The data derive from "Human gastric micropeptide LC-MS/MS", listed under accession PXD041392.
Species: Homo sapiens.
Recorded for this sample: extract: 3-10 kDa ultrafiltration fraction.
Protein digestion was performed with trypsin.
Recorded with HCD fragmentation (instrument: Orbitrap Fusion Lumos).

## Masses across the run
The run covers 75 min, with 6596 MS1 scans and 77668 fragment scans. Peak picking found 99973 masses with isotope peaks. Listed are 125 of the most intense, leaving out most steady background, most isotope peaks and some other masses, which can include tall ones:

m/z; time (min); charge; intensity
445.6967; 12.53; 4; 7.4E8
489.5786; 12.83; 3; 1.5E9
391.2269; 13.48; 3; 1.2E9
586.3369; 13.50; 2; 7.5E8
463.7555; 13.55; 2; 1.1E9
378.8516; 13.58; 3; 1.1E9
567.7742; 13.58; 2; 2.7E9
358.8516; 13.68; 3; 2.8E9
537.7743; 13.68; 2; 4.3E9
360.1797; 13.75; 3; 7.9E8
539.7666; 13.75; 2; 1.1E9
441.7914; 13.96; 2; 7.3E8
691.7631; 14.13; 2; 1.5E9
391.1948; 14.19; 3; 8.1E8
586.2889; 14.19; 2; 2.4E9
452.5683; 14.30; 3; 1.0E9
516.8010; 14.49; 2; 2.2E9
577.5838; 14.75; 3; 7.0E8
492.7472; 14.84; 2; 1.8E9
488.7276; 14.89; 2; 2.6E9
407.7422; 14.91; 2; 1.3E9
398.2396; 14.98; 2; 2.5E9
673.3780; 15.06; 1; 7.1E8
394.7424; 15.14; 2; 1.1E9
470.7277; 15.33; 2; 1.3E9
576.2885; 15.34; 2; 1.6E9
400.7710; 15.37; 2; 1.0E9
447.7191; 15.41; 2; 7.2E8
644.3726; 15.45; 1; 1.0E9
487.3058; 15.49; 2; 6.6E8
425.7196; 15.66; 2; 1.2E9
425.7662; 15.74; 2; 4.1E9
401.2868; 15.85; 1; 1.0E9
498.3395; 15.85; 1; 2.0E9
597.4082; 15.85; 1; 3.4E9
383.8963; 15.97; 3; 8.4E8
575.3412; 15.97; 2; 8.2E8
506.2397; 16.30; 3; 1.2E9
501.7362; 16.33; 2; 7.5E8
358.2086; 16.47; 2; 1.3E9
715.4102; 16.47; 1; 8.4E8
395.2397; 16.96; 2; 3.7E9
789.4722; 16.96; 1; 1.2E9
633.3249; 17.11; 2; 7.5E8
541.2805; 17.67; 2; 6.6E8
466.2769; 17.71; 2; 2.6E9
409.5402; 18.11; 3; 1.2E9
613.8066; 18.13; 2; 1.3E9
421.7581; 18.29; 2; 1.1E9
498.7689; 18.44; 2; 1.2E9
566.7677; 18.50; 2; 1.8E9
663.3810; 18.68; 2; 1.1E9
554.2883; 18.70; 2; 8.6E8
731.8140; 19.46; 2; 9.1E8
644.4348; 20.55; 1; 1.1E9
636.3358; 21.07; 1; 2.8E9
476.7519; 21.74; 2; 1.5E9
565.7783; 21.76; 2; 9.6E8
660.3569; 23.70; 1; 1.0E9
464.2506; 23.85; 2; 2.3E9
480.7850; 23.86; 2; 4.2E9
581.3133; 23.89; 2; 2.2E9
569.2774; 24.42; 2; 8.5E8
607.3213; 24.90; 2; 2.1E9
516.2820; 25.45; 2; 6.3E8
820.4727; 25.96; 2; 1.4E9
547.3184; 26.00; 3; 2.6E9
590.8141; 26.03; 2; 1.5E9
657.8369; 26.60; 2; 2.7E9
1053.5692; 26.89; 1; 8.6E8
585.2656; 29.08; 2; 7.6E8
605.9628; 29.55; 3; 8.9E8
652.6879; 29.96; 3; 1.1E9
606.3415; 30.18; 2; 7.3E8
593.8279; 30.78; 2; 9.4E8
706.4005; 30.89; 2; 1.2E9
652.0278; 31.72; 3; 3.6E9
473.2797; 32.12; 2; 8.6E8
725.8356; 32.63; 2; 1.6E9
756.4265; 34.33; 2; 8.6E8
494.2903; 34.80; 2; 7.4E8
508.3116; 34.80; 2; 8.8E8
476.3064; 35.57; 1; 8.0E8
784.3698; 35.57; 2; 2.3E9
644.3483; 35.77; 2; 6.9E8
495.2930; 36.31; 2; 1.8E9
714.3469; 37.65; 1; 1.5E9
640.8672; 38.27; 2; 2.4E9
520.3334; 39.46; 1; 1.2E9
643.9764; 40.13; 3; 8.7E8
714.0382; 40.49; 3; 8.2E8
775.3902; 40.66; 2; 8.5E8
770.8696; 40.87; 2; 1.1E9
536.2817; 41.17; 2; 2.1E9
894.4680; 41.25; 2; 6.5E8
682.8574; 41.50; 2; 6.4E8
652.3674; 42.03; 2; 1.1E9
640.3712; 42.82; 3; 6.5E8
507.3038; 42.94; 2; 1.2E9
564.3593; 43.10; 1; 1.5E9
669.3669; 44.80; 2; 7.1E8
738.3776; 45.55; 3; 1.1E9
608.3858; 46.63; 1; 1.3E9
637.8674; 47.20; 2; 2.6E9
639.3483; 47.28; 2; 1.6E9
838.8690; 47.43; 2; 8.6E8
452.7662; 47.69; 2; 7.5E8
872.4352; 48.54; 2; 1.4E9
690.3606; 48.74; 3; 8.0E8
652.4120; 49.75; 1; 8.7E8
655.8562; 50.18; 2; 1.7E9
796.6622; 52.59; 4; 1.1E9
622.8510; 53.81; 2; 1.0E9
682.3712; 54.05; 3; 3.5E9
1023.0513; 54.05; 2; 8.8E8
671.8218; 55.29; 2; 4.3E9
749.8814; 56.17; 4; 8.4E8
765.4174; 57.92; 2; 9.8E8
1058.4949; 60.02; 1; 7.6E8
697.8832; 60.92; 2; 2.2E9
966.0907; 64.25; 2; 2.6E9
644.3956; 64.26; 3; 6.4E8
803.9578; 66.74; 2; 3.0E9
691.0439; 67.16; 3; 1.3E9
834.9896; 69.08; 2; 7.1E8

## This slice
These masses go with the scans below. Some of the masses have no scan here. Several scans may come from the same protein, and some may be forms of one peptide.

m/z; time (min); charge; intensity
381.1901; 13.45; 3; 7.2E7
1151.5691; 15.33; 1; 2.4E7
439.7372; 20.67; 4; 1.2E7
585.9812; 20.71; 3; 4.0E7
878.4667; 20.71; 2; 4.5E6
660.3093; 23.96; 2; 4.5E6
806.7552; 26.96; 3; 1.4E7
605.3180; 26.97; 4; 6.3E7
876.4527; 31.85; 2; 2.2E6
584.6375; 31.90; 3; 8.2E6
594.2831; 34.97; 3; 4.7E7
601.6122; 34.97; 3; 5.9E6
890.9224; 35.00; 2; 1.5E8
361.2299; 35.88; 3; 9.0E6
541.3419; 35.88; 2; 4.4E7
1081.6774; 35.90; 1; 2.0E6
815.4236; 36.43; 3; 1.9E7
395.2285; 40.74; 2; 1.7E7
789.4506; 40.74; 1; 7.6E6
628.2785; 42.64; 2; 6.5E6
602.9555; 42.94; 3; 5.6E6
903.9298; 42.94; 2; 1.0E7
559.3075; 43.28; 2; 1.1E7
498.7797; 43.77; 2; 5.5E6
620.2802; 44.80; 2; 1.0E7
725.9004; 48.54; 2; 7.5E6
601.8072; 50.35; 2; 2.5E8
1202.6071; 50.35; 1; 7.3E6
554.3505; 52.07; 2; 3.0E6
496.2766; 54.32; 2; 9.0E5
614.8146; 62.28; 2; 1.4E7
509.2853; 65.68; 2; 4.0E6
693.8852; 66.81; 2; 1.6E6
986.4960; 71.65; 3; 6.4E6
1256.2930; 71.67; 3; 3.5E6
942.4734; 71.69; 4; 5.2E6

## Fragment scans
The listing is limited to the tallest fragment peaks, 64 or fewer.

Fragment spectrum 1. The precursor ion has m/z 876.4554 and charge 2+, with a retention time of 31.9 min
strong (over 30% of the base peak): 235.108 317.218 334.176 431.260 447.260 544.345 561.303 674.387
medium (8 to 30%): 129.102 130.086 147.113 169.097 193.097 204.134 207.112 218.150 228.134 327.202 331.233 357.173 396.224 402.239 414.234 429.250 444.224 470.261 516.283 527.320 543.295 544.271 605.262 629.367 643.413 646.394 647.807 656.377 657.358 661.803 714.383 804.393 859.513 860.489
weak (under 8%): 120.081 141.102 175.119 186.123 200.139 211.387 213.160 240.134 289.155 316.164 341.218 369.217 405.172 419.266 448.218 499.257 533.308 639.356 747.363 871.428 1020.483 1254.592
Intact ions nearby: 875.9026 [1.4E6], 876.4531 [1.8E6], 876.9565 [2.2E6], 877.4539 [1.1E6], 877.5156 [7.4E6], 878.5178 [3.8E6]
Annotated peaks: 147.113 y1 +K, 218.150 y2 +A, 331.233 y3 +I, 605.262 b10^2, 661.803 b11^2 +I, 129.102 y1-H2O, 130.086 y1-NH3, 200.139 y2-H2O, 405.172 b4-H2O
Potential peptides:
  LGETYKDHENIVIAK plus a sodium ion in place of a proton (+21.982 Da), site not determined - 40%
From: Protein disulfide-isomerase (P4HB, P07237), if the peptide is right

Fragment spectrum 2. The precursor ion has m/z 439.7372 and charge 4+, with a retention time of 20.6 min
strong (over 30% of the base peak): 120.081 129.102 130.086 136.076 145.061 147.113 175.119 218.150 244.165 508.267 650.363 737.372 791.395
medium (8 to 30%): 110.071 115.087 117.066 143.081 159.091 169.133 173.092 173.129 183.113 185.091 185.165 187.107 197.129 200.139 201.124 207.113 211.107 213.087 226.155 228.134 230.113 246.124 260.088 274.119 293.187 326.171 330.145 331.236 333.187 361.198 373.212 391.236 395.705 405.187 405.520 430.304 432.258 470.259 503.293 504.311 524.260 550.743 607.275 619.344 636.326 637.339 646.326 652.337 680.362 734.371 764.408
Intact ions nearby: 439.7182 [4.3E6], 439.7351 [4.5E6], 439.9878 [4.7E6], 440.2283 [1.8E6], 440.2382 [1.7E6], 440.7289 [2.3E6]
Annotated peaks: 147.113 y1 +K, 218.150 y2 +A, 331.236 y3 +I, 430.304 y4 +V, 197.129 b2 +[+26.0157]-LG, 326.171 b3 +E, 607.275 b10^2, 405.187 b10^3, 129.102 y1-H2O, 130.086 y1-NH3, 200.139 y2-H2O, 201.124 y2-NH3, 169.133 a2, 110.071 H immonium, 136.076 Y immonium, 405.520 b10^3 isotope
Potential peptides:
  [+26.0157]-LGETYKDHENIVIAK - 90%
From: Protein disulfide-isomerase (P4HB, P07237)

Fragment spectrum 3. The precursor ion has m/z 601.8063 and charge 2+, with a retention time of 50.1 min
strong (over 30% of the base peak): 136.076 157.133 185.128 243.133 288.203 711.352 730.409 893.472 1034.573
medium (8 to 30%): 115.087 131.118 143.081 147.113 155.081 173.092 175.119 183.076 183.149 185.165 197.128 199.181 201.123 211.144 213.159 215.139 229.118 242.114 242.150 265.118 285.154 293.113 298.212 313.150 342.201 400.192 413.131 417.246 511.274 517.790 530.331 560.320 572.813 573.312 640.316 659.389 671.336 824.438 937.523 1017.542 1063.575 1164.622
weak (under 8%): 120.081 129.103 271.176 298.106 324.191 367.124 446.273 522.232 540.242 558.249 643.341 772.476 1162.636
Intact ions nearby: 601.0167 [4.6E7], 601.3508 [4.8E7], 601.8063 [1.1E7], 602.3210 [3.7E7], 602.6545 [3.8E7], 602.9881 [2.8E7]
Annotated peaks: 147.113 y1 +K, 446.273 y3 +WL, 560.320 y4 +N, 659.389 y5 +V, 772.476 y6 +I, 129.103 y1-H2O, 183.076 b2-H2O, 298.106 b3-H2O, 413.131 b4-H2O, 173.092 a2
Potential peptides:
  EADDIVNWLK - 90%
From: Protein disulfide-isomerase (P4HB, P07237)

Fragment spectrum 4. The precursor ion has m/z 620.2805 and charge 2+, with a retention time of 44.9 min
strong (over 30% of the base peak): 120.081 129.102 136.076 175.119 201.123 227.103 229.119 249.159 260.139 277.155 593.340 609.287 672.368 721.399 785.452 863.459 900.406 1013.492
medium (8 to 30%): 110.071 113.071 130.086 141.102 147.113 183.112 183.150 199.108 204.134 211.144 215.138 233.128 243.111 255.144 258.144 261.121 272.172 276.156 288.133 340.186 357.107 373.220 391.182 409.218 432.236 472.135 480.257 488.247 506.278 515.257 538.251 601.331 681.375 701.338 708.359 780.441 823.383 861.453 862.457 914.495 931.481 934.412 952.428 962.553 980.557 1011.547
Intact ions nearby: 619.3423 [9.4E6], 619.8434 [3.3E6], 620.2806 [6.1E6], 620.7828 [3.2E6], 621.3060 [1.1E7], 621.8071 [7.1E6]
Annotated peaks: 147.113 y1 +K, 276.156 y2 +E, 391.182 y3 +D, 538.251 y4 +F, 609.287 y5 +A, 708.359 y6 +V, 823.383 y7 +D, 952.428 y8 +E, 288.133 b2 +[+26.0157]-NF, 129.102 y1-H2O, 130.086 y1-NH3, 258.144 y2-H2O, 934.412 y8-H2O, 113.071 a1, 260.139 a2, 120.081 F immonium
Potential peptides:
  [+26.0157]-NFEDVAFDEK - 85%
From: Protein disulfide-isomerase (P4HB, P07237)

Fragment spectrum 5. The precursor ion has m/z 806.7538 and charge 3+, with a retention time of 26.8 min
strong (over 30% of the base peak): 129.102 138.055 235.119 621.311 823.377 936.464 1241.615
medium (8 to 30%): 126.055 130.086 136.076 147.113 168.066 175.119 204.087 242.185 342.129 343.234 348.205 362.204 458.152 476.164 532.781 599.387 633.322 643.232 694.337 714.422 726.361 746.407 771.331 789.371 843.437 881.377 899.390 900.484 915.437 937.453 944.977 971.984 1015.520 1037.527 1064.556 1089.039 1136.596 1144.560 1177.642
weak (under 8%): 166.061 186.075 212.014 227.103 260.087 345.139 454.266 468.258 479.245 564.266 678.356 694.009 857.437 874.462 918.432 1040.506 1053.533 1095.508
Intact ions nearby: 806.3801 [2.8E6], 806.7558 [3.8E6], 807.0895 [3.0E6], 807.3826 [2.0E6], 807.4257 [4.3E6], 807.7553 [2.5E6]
Annotated peaks: 147.113 y1 +K, 343.234 y3 +PV, 599.387 y5 +KQ, 714.422 y6 +D, 900.484 y7 +W, 1015.520 y8 +D, 1144.560 y9 +E, 1241.615 y10 +P, 621.311 y10^2, 915.437 y15^2, 971.984 y16^2 +L, 1040.506 y17^2 +H, 694.009 y17^3, 1089.039 y18^2 +P, 726.361 y18^3, 242.185 b2 +IK, 468.258 b8^2, 1064.556 b9 +E, 532.781 b9^2, 1177.642 b10 +L, 129.102 y1-H2O, 130.086 y1-NH3, 454.266 y4-NH3, 564.266 y9-NH3^2, 342.129 internal PED, 345.139 internal SQE, 348.205 internal PHL, 479.245 internal PHLM, 643.232 internal PEDWD, 694.337 internal PHLMSQ, 771.331 internal PEDWDK
Potential peptides:
  IKPHLMSQELPEDWDKQPVK - 99%
From: Protein disulfide-isomerase (P4HB, P07237)
Looks chimeric with: SGDSEVYQLGDVSQK/2 at m/z 806.38, with 260.087 b3, 362.204 y3, 476.164 b5, 633.322 y6, 746.407 y7, 874.462 y8, 1037.527 y9, 1136.596 y10

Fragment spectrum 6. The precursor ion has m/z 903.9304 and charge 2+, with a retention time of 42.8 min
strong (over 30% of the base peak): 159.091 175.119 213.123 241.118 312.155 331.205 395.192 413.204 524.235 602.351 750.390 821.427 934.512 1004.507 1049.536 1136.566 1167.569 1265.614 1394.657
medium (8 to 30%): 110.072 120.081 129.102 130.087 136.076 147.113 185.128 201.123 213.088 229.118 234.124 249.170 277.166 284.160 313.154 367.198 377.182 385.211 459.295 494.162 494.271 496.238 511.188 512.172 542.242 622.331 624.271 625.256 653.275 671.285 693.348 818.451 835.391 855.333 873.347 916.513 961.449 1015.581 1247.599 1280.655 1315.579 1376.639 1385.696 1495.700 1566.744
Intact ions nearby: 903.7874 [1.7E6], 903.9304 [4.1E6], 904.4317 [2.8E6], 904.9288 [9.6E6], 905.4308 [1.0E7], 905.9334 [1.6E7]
Annotated peaks: 175.119 y1 +R, 331.205 y3 +GV, 494.271 y4 +Y, 622.331 y5 +Q, 750.390 y6 +Q, 821.427 y7 +A, 934.512 y8 +L, 1049.536 y9 +D, 1136.566 y10 +S, 1265.614 y11 +E, 1394.657 y12 +E, 1495.700 y13 +T, 1566.744 y14 +A, 241.118 b2 +[+26.0157]-VD, 312.155 b3 +A, 413.204 b4 +T, 542.242 b5 +E, 671.285 b6 +E, 873.347 b8 +SD, 1247.599 y11-H2O, 1376.639 y12-H2O, 395.192 b4-H2O, 524.235 b5-H2O, 653.275 b6-H2O, 855.333 b8-H2O, 213.123 a2, 284.160 a3, 385.211 a4, 185.128 internal LA, 201.123 internal DL-CO, 229.118 internal DL, 136.076 Y immonium
Potential peptides:
  [+26.0157]-VDATEESDLAQQYGVR - 85%
From: Protein disulfide-isomerase (P4HB, P07237)

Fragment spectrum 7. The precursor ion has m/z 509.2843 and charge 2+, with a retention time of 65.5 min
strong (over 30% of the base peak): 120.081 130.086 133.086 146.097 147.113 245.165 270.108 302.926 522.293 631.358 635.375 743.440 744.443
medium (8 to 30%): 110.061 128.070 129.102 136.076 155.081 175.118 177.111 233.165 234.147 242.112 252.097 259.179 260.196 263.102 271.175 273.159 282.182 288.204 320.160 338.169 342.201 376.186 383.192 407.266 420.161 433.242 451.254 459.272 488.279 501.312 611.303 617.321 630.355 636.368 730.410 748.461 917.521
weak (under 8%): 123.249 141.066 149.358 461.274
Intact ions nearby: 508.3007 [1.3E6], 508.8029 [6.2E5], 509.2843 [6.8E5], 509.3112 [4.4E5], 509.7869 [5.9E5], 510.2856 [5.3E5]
Annotated peaks: 147.113 y1 +K, 260.196 y2 +I, 407.266 y3 +F, 522.293 y4 +D, 635.375 y5 +L, 748.461 y6 +L, 270.108 b2 +[+26.0157]-EN, 383.192 b3 +L, 611.303 b5 +LD, 129.102 y1-H2O, 130.086 y1-NH3, 252.097 b2-H2O, 128.070 a1, 242.112 a2, 342.201 internal LLD, 376.186 internal LDF, 120.081 F immonium
Potential peptides:
  [+26.0157]-ENLLDFIK - 85%
From: Protein disulfide-isomerase (P4HB, P07237)

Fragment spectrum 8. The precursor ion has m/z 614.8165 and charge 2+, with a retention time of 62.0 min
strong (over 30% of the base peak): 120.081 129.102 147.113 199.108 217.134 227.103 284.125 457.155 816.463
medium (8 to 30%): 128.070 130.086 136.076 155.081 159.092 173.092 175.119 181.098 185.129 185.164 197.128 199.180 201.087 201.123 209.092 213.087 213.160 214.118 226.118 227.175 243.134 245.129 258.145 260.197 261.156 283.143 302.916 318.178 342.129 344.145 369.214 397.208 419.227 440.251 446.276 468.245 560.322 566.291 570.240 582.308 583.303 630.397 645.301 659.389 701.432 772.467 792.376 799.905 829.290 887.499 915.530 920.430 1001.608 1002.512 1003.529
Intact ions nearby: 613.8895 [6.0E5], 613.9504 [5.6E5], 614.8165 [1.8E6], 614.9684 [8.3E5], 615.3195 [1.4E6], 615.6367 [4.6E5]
Compared with scan 3, the neutral mass is about 26.02 Da heavier. The peaks in common include scan 3's y1, y3, y4, y5 and y6.
Annotated peaks: 147.113 y1 +K, 260.197 y2 +L, 446.276 y3 +W, 560.322 y4 +N, 659.389 y5 +V, 772.467 y6 +I, 887.499 y7 +D, 227.103 b2 +[+26.0157]-EA, 342.129 b3 +D, 457.155 b4 +D, 570.240 b5 +I, 129.102 y1-H2O, 130.086 y1-NH3, 209.092 b2-H2O, 128.070 a1, 199.108 a2, 344.145 internal DDI, 159.092 W immonium
Potential peptides:
  [+26.0157]-EADDIVNWLK - 85%
From: Protein disulfide-isomerase (P4HB, P07237)

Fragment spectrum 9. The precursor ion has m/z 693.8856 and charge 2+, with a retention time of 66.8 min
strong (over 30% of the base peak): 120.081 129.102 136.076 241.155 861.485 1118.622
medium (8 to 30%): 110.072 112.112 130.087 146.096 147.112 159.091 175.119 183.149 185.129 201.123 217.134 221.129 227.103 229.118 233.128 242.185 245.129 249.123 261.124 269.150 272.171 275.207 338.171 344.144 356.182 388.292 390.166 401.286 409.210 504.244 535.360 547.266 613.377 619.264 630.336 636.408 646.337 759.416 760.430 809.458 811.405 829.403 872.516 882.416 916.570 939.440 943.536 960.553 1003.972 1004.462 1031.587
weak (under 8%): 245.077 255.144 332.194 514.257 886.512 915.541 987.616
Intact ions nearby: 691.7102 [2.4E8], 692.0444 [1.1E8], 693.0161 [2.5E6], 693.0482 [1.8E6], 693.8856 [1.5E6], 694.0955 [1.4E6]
Annotated peaks: 175.119 y1 +R, 401.286 y3 +II, 760.430 y6 +FPD, 861.485 y7 +T, 960.553 y8 +V, 1031.587 y9 +A, 1118.622 y10 +S, 269.150 b2 +[+26.0157]-EL, 356.182 b3 +S, 943.536 y8-NH3, 338.171 b3-H2O, 409.210 b4-H2O, 241.155 a2, 120.081 F immonium
Potential peptides:
  [+26.0157]-ELSAVTFPDIIR - 85%
From: Signal transducer and activator of transcription 1-alpha/beta (STAT1, P42224)

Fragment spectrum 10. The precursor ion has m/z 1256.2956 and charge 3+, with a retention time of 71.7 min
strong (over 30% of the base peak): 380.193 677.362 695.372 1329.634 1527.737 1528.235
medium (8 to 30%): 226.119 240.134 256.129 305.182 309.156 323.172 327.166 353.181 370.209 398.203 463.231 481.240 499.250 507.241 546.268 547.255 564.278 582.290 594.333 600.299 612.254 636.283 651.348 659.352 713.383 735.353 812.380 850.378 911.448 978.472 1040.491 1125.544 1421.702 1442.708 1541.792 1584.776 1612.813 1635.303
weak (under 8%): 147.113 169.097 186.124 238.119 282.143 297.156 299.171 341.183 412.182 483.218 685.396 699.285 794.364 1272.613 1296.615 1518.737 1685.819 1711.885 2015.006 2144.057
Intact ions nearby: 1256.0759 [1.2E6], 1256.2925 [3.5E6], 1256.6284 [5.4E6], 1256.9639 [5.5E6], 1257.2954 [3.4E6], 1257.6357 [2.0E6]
Annotated peaks: 147.113 y1 +K, 305.182 y3 +SA, 507.241 y5 +SD, 636.283 y6 +E, 735.353 y7 +V, 850.378 y8 +D, 978.472 y9 +K, 1125.544 y10 +F, 1272.613 y11 +F, 1329.634 y12 +G, 1442.708 y13 +I, 1541.792 y14 +V, 1612.813 y15 +A, 1711.885 y16 +V, 2015.006 y19 +SSE, 2144.057 y20 +E, 1421.702 y28^2, 1527.737 y30^2 +PD, 256.129 b3 +TGP, 327.166 b4 +A, 398.203 b5 +A, 499.250 b6 +T, 600.299 b7 +T, 713.383 b8 +L, 1518.737 y30-H2O^2, 238.119 b3-H2O, 309.156 b4-H2O, 380.193 b5-H2O, 481.240 b6-H2O, 582.290 b7-H2O, 695.372 b8-H2O, 299.171 a4, 370.209 a5, 169.097 internal PA, 226.119 internal GPA, 240.134 internal PAA, 297.156 internal GPAA, 341.183 internal PAAT, 412.182 internal PDGAA, 483.218 internal PDGAAA, 1528.235 y30^2 isotope
Potential peptides:
  TGPAATTLPDGAAAESLVESSEVAVIGFFKDVESDSAK - 99%
From: Protein disulfide-isomerase (P4HB, P07237)

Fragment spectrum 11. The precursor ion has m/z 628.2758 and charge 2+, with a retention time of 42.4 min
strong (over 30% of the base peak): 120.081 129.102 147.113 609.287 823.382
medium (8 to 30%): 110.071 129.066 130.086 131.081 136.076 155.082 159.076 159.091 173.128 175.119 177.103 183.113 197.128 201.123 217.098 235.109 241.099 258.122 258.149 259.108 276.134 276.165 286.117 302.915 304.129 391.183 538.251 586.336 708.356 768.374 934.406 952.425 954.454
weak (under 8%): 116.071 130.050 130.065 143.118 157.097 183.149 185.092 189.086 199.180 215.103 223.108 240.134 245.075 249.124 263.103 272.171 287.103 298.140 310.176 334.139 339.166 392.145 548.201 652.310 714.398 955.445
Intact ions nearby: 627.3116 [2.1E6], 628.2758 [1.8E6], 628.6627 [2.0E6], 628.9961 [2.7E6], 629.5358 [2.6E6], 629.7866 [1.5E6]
Against scan 4, the neutral mass is about 15.99 Da heavier. Recurring here: that scan's y1, y3, y4, y5, y6, y7 and y8. Moved by the same mass: scan 4's b2 to 304.129.
Annotated peaks: 147.113 y1 +K, 391.183 y3 +DE, 538.251 y4 +F, 609.287 y5 +A, 708.356 y6 +V, 823.382 y7 +D, 952.425 y8 +E, 304.129 b2 +[+42.0106]-NF, 548.201 b4 +ED, 129.102 y1-H2O, 130.086 y1-NH3, 934.406 y8-H2O, 286.117 b2-H2O, 287.103 b2-NH3, 129.066 a1, 276.134 a2, 215.103 internal DV, 235.109 internal FD-CO, 245.075 internal ED, 263.103 internal FD, 334.139 internal AFD, 392.145 internal FED, 120.081 F immonium
Potential peptides:
  [+42.0106]-NFEDVAFDEK - 80%
From: Protein disulfide-isomerase (P4HB, P07237), if the peptide is right

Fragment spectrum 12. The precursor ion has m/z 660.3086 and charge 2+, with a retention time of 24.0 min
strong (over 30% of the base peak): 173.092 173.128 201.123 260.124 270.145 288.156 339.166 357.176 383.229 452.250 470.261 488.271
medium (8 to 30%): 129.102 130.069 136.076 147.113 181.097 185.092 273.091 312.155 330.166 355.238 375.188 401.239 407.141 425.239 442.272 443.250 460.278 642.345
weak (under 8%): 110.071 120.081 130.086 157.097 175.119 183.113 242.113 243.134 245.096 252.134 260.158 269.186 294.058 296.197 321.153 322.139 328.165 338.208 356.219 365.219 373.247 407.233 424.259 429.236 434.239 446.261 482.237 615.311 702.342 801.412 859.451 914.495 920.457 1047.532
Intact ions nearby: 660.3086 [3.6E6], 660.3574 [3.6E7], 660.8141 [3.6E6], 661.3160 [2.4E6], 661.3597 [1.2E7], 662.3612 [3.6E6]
Annotated peaks: 147.113 y1 +K, 446.261 y4 +EAV, 859.451 y8, 1047.532 y10 +ST, 273.091 b2 +[+26.0157]-MD, 129.102 y1-H2O, 130.086 y1-NH3, 429.236 y4-NH3, 130.069 a1, 245.096 a2
Potential peptides:
  [+26.0157]-MDSTANEVEAVK - 35%
From: Protein disulfide-isomerase (P4HB, P07237), if the peptide is right

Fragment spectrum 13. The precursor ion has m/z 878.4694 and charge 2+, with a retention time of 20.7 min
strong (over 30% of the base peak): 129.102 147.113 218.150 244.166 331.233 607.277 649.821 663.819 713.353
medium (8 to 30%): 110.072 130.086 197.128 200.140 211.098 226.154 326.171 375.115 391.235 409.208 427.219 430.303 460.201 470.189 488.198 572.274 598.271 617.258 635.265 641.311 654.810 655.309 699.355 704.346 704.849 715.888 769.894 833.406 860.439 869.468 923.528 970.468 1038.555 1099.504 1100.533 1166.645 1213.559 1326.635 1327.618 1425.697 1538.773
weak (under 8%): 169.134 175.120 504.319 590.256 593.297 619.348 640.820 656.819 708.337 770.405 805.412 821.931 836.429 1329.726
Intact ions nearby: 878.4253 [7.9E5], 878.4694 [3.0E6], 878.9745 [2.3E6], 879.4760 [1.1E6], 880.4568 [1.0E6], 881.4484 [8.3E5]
The same neutral mass as scan 2, at another charge and at about the same time. Recurring here: that scan's b2, b3, b10^2, y1, y2, y3 and y4.
Annotated peaks: 147.113 y1 +K, 218.150 y2 +A, 331.233 y3 +I, 430.303 y4 +V, 923.528 y8, 1038.555 y9 +D, 1166.645 y10 +K, 1329.726 y11 +Y, 715.888 y12^2 +T, 197.128 b2 +[+26.0157]-LG, 326.171 b3 +E, 427.219 b4 +T, 833.406 b7 +YKD, 970.468 b8 +H, 1099.504 b9 +E, 1213.559 b10 +N, 607.277 b10^2, 1326.635 b11 +I, 663.819 b11^2, 1425.697 b12 +V, 713.353 b12^2, 1538.773 b13 +I, 769.894 b13^2, 805.412 b14^2 +A, 129.102 y1-H2O, 130.086 y1-NH3, 200.140 y2-H2O, 409.208 b4-H2O, 572.274 b5-H2O, 598.271 b10-H2O^2, 654.810 b11-H2O^2, 655.309 b11-NH3^2, 704.346 b12-H2O^2, 169.134 a2, 869.468 precursor-H2O^2, 110.072 H immonium, 704.849 b12-H2O^2 isotope
Potential peptides:
  [+26.0157]-LGETYKDHENIVIAK - 60%
From: Protein disulfide-isomerase (P4HB, P07237), if the peptide is right

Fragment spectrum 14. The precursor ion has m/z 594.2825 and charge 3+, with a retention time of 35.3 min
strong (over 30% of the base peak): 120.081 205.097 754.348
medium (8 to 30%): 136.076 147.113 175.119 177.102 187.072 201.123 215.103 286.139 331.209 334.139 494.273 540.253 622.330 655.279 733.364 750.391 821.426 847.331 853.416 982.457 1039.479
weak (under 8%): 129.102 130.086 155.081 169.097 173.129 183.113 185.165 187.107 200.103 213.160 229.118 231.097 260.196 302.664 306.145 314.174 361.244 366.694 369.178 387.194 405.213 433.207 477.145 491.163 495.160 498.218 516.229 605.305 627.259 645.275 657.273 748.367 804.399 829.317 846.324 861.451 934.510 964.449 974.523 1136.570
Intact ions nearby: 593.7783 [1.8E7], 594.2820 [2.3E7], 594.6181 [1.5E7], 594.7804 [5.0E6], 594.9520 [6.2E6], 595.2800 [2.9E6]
Compared with scan 6, the neutral mass is about 26.02 Da lighter. The peaks in common include scan 6's y1, y3, y4, y5, y6, y7, y8 and y10. Moved by the same mass: scan 6's b2 to 215.103, b3 to 286.139, b5 to 516.229, b6 to 645.275, b8 to 847.331.
Annotated peaks: 175.119 y1 +R, 331.209 y3 +GV, 494.273 y4 +Y, 622.330 y5 +Q, 750.391 y6 +Q, 821.426 y7 +A, 934.510 y8 +L, 1136.570 y10 +SD, 215.103 b2 +VD, 286.139 b3 +A, 516.229 b5 +TE, 645.275 b6 +E, 847.331 b8 +SD, 605.305 y5-NH3, 733.364 y6-NH3, 804.399 y7-NH3, 369.178 b4-H2O, 498.218 b5-H2O, 627.259 b6-H2O, 829.317 b8-H2O, 187.107 a2, 136.076 Y immonium
Potential peptides:
  VDATEESDLAQQYGVR - 99%
From: Protein disulfide-isomerase (P4HB, P07237)

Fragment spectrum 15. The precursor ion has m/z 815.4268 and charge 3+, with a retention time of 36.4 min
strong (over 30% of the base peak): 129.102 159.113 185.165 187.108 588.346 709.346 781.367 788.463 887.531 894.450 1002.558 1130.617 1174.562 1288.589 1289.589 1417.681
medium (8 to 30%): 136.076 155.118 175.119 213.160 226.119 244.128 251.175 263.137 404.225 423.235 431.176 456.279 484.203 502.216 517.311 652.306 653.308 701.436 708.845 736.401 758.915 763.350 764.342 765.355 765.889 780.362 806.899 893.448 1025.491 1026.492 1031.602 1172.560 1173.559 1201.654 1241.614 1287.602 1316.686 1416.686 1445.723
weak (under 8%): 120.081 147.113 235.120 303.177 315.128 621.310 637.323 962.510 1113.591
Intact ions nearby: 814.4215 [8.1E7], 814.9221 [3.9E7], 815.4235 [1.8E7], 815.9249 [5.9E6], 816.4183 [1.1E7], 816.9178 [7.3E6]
Annotated peaks: nothing assigned
Potential peptides: not identified

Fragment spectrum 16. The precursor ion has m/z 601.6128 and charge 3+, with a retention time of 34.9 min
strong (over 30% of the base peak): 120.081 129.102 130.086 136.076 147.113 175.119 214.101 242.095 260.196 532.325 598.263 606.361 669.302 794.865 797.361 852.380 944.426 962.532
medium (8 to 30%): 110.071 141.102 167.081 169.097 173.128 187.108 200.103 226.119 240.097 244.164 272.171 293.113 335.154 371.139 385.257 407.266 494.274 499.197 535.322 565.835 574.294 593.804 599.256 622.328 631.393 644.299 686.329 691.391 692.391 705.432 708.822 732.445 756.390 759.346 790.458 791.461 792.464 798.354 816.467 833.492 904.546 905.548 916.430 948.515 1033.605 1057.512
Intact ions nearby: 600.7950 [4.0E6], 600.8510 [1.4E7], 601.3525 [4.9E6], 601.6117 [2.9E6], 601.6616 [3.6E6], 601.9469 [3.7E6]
Annotated peaks: 175.119 y1 +R, 494.274 y4 +YGV, 622.328 y5 +Q, 644.299 y11^2, 708.822 y12^2 +E, 759.346 y13^2 +T, 794.865 y14^2 +A, 852.380 y15^2 +D, 187.108 a2, 136.076 Y immonium
Potential peptides:
  VDATEESDLAQQYGVR with a sodium ion in place of a proton (+21.982 Da) (unlocalised) - 40%
From: Protein disulfide-isomerase (P4HB, P07237), if the peptide is right

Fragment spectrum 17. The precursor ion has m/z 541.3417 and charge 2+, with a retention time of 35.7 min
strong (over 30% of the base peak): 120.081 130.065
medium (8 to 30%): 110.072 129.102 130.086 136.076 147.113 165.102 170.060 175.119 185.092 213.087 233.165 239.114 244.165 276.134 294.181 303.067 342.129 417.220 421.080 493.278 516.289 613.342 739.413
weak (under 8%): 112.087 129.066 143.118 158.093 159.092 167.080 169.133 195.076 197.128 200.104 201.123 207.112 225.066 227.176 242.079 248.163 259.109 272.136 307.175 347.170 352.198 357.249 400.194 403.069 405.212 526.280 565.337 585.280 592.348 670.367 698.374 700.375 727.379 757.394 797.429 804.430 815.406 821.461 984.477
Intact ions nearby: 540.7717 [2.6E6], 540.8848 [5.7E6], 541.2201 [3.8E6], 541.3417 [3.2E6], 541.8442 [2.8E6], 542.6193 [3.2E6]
Annotated peaks: 147.113 y1 +K, 244.165 y2 +P, 357.249 y3 +L, 239.114 b2 +TH, 352.198 b3 +I, 129.102 y1-H2O, 130.086 y1-NH3, 110.072 H immonium, 120.081 F immonium
Potential peptides:
  THILLFLPK - 95%
From: Protein disulfide-isomerase (P4HB, P07237)

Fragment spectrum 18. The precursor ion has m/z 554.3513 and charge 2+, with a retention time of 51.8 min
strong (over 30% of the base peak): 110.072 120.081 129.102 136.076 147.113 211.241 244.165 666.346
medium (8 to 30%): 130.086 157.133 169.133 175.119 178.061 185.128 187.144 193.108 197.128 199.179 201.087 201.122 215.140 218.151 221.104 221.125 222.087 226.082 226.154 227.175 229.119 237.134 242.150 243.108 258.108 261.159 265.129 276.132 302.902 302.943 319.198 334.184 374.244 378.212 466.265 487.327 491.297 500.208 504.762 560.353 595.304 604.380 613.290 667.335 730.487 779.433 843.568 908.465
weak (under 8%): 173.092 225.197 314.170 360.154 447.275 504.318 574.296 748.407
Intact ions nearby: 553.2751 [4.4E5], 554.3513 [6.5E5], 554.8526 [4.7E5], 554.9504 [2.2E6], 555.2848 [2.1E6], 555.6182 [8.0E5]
Compared with scan 17, this peptide measures about 26.02 Da heavier. The peaks in common include that scan's y1 and y2. Shifted by that mass: that scan's b2 to 265.129, b3 to 378.212.
Annotated peaks: 147.113 y1 +K, 244.165 y2 +P, 504.318 y4 +FL, 730.487 y6 +LL, 843.568 y7 +I, 265.129 b2 +[+26.0157]-TH, 378.212 b3 +I, 491.297 b4 +L, 604.380 b5 +L, 129.102 y1-H2O, 130.086 y1-NH3, 226.154 y2-H2O, 237.134 a2, 374.244 internal LLF, 487.327 internal ILLF, 110.072 H immonium, 120.081 F immonium
Potential peptides:
  [+26.0157]-THILLFLPK - 85%
From: Protein disulfide-isomerase (P4HB, P07237)

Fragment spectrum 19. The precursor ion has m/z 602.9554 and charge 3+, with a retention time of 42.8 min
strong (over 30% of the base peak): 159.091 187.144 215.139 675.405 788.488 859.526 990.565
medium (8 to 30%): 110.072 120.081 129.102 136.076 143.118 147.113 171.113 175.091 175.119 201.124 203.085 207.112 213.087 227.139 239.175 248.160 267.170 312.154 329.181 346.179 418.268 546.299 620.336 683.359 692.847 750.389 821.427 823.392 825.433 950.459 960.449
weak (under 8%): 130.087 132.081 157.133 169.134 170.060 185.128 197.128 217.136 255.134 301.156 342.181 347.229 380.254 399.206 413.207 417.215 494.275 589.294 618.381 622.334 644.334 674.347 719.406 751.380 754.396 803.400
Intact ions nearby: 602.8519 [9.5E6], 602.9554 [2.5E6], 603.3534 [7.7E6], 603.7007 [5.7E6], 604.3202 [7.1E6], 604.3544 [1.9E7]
Annotated peaks: 175.119 y1 +R, 494.275 y4 +YGV, 622.334 y5 +Q, 750.389 y6 +Q, 821.427 y7 +A, 312.154 b3 +[+26.0157]-VDA, 413.207 b4 +T, 136.076 Y immonium
Potential peptides:
  [+26.0157]-VDATEESDLAQQYGVR - 40%
From: Protein disulfide-isomerase (P4HB, P07237), if the peptide is right

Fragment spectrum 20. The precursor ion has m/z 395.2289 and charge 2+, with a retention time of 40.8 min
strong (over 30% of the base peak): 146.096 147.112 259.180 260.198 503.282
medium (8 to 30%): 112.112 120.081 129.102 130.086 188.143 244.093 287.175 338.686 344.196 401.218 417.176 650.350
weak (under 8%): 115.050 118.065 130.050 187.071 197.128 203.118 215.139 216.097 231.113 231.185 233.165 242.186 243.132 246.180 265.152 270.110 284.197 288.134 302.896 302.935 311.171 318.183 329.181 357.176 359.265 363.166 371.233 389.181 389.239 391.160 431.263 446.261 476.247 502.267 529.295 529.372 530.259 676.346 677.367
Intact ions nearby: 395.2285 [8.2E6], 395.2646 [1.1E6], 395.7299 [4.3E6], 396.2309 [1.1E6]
Annotated peaks: 147.112 y1 +K, 260.198 y2 +I, 389.239 y3 +E, 446.261 y4 +G, 503.282 y5 +G, 650.350 y6 +F, 287.175 b2 +[+26.0157]-IF, 344.196 b3 +G, 401.218 b4 +G, 530.259 b5 +E, 129.102 y1-H2O, 130.086 y1-NH3, 242.186 y2-H2O, 371.233 y3-H2O, 112.112 a1, 259.180 a2, 502.267 a5, 115.050 internal GG, 187.071 internal GE, 215.139 internal EI-CO, 243.132 internal EI, 244.093 internal GGE, 357.176 internal GGEI, 391.160 internal FGGE, 120.081 F immonium
Potential peptides:
  [+26.0157]-IFGGEIK - 90%
From: Protein disulfide-isomerase (P4HB, P07237)

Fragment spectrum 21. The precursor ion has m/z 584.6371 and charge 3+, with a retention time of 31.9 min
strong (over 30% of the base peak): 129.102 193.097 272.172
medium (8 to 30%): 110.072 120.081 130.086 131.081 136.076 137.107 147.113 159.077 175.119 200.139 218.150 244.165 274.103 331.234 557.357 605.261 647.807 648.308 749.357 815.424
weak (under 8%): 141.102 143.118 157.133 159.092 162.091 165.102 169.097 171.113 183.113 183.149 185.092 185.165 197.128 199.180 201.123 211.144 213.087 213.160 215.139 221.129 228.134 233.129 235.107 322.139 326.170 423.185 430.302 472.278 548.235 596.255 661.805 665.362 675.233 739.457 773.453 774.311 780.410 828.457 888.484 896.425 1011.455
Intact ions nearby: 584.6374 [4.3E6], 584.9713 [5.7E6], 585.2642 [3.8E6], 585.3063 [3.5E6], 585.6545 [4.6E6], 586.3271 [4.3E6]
Relative to scan 2, this peptide measures about 4.03 Da lighter. The peaks in common include scan 2's y1, y2, y3 and y4. Shifted by that mass, divided by the ion's charge: that scan's b3 to 322.139, b10^2 to 605.261.
Annotated peaks: 147.113 y1 +K, 218.150 y2 +A, 331.234 y3 +I, 430.302 y4 +V, 665.362 y11^2, 171.113 b2 +LG, 322.139 b3 +E[+21.9819], 423.185 b4 +T, 548.235 b9^2, 605.261 b10^2 +N, 661.805 b11^2 +I, 129.102 y1-H2O, 130.086 y1-NH3, 200.139 y2-H2O, 201.123 y2-NH3, 596.255 b10-H2O^2, 143.118 a2, 110.072 H immonium, 136.076 Y immonium
Potential peptides:
  LGETYKDHENIVIAK, carrying a sodium ion in place of a proton (+21.982 Da) at an undetermined site - 90%
From: Protein disulfide-isomerase (P4HB, P07237)

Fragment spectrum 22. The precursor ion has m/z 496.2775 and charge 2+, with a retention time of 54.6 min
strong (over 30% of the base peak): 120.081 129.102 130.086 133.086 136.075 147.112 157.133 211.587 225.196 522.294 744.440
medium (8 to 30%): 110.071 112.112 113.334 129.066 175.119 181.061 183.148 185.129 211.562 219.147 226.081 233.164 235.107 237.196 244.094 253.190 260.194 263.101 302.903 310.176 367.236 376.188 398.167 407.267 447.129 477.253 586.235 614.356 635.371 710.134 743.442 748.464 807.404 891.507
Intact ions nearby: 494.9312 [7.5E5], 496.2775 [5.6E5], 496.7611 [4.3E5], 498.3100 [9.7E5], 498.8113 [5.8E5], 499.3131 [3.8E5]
Relative to scan 7, the neutral mass is about 26.01 Da lighter. Recurring here: that scan's y1, y2, y3, y4, y5 and y6. Shifted by that mass: scan 7's b2 to 244.094.
Annotated peaks: 147.112 y1 +K, 260.194 y2 +I, 407.267 y3 +F, 522.294 y4 +D, 635.371 y5 +L, 748.464 y6 +L, 244.094 b2 +EN, 129.102 y1-H2O, 130.086 y1-NH3, 226.081 b2-H2O, 376.188 internal LDF, 120.081 F immonium
Potential peptides:
  ENLLDFIK - 99%
From: Protein disulfide-isomerase (P4HB, P07237)

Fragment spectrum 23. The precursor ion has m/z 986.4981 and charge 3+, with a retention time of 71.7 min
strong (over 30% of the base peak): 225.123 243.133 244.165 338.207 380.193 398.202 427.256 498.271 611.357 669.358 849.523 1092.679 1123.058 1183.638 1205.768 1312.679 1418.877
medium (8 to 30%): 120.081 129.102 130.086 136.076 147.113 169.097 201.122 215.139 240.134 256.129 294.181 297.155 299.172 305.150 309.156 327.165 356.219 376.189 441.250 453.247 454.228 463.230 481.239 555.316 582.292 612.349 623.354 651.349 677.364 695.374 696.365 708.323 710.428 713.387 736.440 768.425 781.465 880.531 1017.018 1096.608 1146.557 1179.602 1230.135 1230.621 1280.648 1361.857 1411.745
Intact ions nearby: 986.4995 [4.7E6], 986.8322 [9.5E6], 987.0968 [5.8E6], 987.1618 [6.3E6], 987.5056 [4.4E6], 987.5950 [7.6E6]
Relative to scan 10, this peptide measures about 809.39 Da lighter. Shared peaks include scan 10's b3, b4, b5, b8 and y1. Shifted by that mass, divided by the ion's charge: that scan's y30^2 to 1123.058 (y22^2 here).
Annotated peaks: 147.113 y1 +K, 294.181 y2 +F, 441.250 y3 +F, 498.271 y4 +G, 611.357 y5 +I, 710.428 y6 +V, 781.465 y7 +A, 880.531 y8 +V, 1096.608 y10 +SE, 1183.638 y11 +S, 1312.679 y12 +E, 1411.745 y13 +V, 1123.058 y22^2, 1179.602 y23^2 +L, 1230.135 y24^2 +T, 1280.648 y25^2 +T, 256.129 b3 +TGP, 327.165 b4 +A, 398.202 b5 +A, 713.387 b8 +TTL, 1146.557 b13, 129.102 y1-H2O, 130.086 y1-NH3, 309.156 b4-H2O, 380.193 b5-H2O, 481.239 b6-H2O, 582.292 b7-H2O, 695.374 b8-H2O, 299.172 a4, 169.097 internal PA, 201.122 internal SL, 215.139 internal TL, 240.134 internal PAA, 297.155 internal GPAA, 555.316 internal PAATTL, 120.081 F immonium
Potential peptides:
  TGPAATTLPDGAAAESLVESSEVAVIGFFK with a sodium ion in place of a proton (+21.982 Da); the site is not settled - 90%
From: Protein disulfide-isomerase (P4HB, P07237)

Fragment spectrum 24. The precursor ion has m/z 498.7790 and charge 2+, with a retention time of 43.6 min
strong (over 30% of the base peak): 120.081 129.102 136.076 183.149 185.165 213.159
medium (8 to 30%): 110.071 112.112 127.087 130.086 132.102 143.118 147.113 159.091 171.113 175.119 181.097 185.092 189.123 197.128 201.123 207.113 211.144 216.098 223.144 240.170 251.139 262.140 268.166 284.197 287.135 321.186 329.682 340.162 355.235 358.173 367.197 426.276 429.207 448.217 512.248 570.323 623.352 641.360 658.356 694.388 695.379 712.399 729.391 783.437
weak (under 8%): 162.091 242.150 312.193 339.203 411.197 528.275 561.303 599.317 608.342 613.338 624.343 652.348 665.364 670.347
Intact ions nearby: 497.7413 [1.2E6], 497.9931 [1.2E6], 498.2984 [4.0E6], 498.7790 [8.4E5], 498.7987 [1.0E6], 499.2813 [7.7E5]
Annotated peaks: 147.113 y1 +K, 262.140 y2 +D, 448.217 y3 +W, 561.303 y4 +I, 658.356 y5 +P, 329.682 y5^2, 729.391 y6 +A, 268.166 b2 +[+26.0157]-QL, 339.203 b3 +A, 129.102 y1-H2O, 130.086 y1-NH3, 251.139 b2-NH3, 127.087 a1, 240.170 a2, 512.248 internal PIWD, 159.091 W immonium
Potential peptides:
  [+26.0157]-QLAPIWDK - 80%
From: Protein disulfide-isomerase (P4HB, P07237), if the peptide is right

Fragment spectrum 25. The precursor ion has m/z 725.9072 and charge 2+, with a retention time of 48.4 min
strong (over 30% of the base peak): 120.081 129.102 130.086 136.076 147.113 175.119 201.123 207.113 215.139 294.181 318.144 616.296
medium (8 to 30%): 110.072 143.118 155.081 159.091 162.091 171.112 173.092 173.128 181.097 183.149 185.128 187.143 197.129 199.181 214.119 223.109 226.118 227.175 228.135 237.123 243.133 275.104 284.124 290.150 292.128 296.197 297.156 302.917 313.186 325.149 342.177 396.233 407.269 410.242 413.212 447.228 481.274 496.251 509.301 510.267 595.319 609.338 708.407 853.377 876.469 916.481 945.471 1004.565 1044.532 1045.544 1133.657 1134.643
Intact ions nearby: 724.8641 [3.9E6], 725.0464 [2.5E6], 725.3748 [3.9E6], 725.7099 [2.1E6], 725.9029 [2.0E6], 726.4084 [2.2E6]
Annotated peaks: 147.113 y1 +K, 294.181 y2 +F, 407.269 y3 +L, 1133.657 y10, 318.144 b2 +[+26.0157]-YQ, 945.471 b8, 1044.532 b9 +V, 129.102 y1-H2O, 130.086 y1-NH3, 413.212 b3-H2O, 162.091 a1, 290.150 a2, 120.081 F immonium, 136.076 Y immonium, 1045.544 b9 isotope
Potential peptides:
  [+26.0157]-YQLDKDGVVLFK - 40%
From: Protein disulfide-isomerase (P4HB, P07237), if the peptide is right

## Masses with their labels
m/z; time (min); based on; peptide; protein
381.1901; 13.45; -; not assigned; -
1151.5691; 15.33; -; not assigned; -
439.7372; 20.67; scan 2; [+26.0157]-LGETYKDHENIVIAK; P4HB
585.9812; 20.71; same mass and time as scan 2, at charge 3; [+26.0157]-LGETYKDHENIVIAK; P4HB
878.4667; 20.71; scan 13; [+26.0157]-LGETYKDHENIVIAK (uncertain); P4HB, if the peptide is right
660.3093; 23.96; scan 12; [+26.0157]-MDSTANEVEAVK (only a guess); P4HB, if the peptide is right
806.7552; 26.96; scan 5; IKPHLMSQELPEDWDKQPVK; P4HB
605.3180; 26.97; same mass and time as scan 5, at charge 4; IKPHLMSQELPEDWDKQPVK; P4HB
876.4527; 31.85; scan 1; LGETYKDHENIVIAK plus a sodium ion in place of a proton (+21.982 Da), site not determined (only a guess); P4HB, if the peptide is right
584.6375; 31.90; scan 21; LGETYKDHENIVIAK + a sodium ion in place of a proton (+21.982 Da) (site open); P4HB
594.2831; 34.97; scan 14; VDATEESDLAQQYGVR; P4HB
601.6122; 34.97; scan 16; VDATEESDLAQQYGVR with a sodium ion in place of a proton (+21.982 Da); the site is not settled (only a guess); P4HB, if the peptide is right
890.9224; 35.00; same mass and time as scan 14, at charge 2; VDATEESDLAQQYGVR; P4HB
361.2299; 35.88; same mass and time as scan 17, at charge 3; THILLFLPK; P4HB
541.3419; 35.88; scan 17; THILLFLPK; P4HB
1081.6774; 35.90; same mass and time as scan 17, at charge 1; THILLFLPK; P4HB
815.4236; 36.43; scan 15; not assigned; -
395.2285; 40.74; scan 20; [+26.0157]-IFGGEIK; P4HB
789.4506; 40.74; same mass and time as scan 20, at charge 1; [+26.0157]-IFGGEIK; P4HB
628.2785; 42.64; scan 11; [+42.0106]-NFEDVAFDEK (uncertain); P4HB, if the peptide is right
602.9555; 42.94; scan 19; [+26.0157]-VDATEESDLAQQYGVR (only a guess); P4HB, if the peptide is right
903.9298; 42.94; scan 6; [+26.0157]-VDATEESDLAQQYGVR; P4HB
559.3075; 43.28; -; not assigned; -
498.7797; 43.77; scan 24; [+26.0157]-QLAPIWDK (uncertain); P4HB, if the peptide is right
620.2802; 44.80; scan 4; [+26.0157]-NFEDVAFDEK; P4HB
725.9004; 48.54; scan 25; [+26.0157]-YQLDKDGVVLFK (only a guess); P4HB, if the peptide is right
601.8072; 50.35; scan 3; EADDIVNWLK; P4HB
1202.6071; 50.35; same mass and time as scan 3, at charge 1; EADDIVNWLK; P4HB
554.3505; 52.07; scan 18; [+26.0157]-THILLFLPK; P4HB
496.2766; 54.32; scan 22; ENLLDFIK; P4HB
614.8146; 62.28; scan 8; [+26.0157]-EADDIVNWLK; P4HB
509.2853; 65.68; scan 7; [+26.0157]-ENLLDFIK; P4HB
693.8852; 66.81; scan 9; [+26.0157]-ELSAVTFPDIIR; STAT1
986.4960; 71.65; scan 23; TGPAATTLPDGAAAESLVESSEVAVIGFFK + a sodium ion in place of a proton (+21.982 Da) (site open); P4HB
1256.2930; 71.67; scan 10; TGPAATTLPDGAAAESLVESSEVAVIGFFKDVESDSAK; P4HB
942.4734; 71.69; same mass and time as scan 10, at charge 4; TGPAATTLPDGAAAESLVESSEVAVIGFFKDVESDSAK; P4HB

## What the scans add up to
- Scans 2, 3, 4, 5, 6, 7, 8, 10, 14, 17, 18, 20, 21, 22 and 23: 10 peptides of Protein disulfide-isomerase (P4HB, P07237). These scans cover residues 82-97, 121-130, 133-170, 223-230, 248-263, 351-370, 376-385 and 410-424 of its 508 residues. Scans 1, 11, 12, 13, 16, 19, 24 and 25 may belong here too.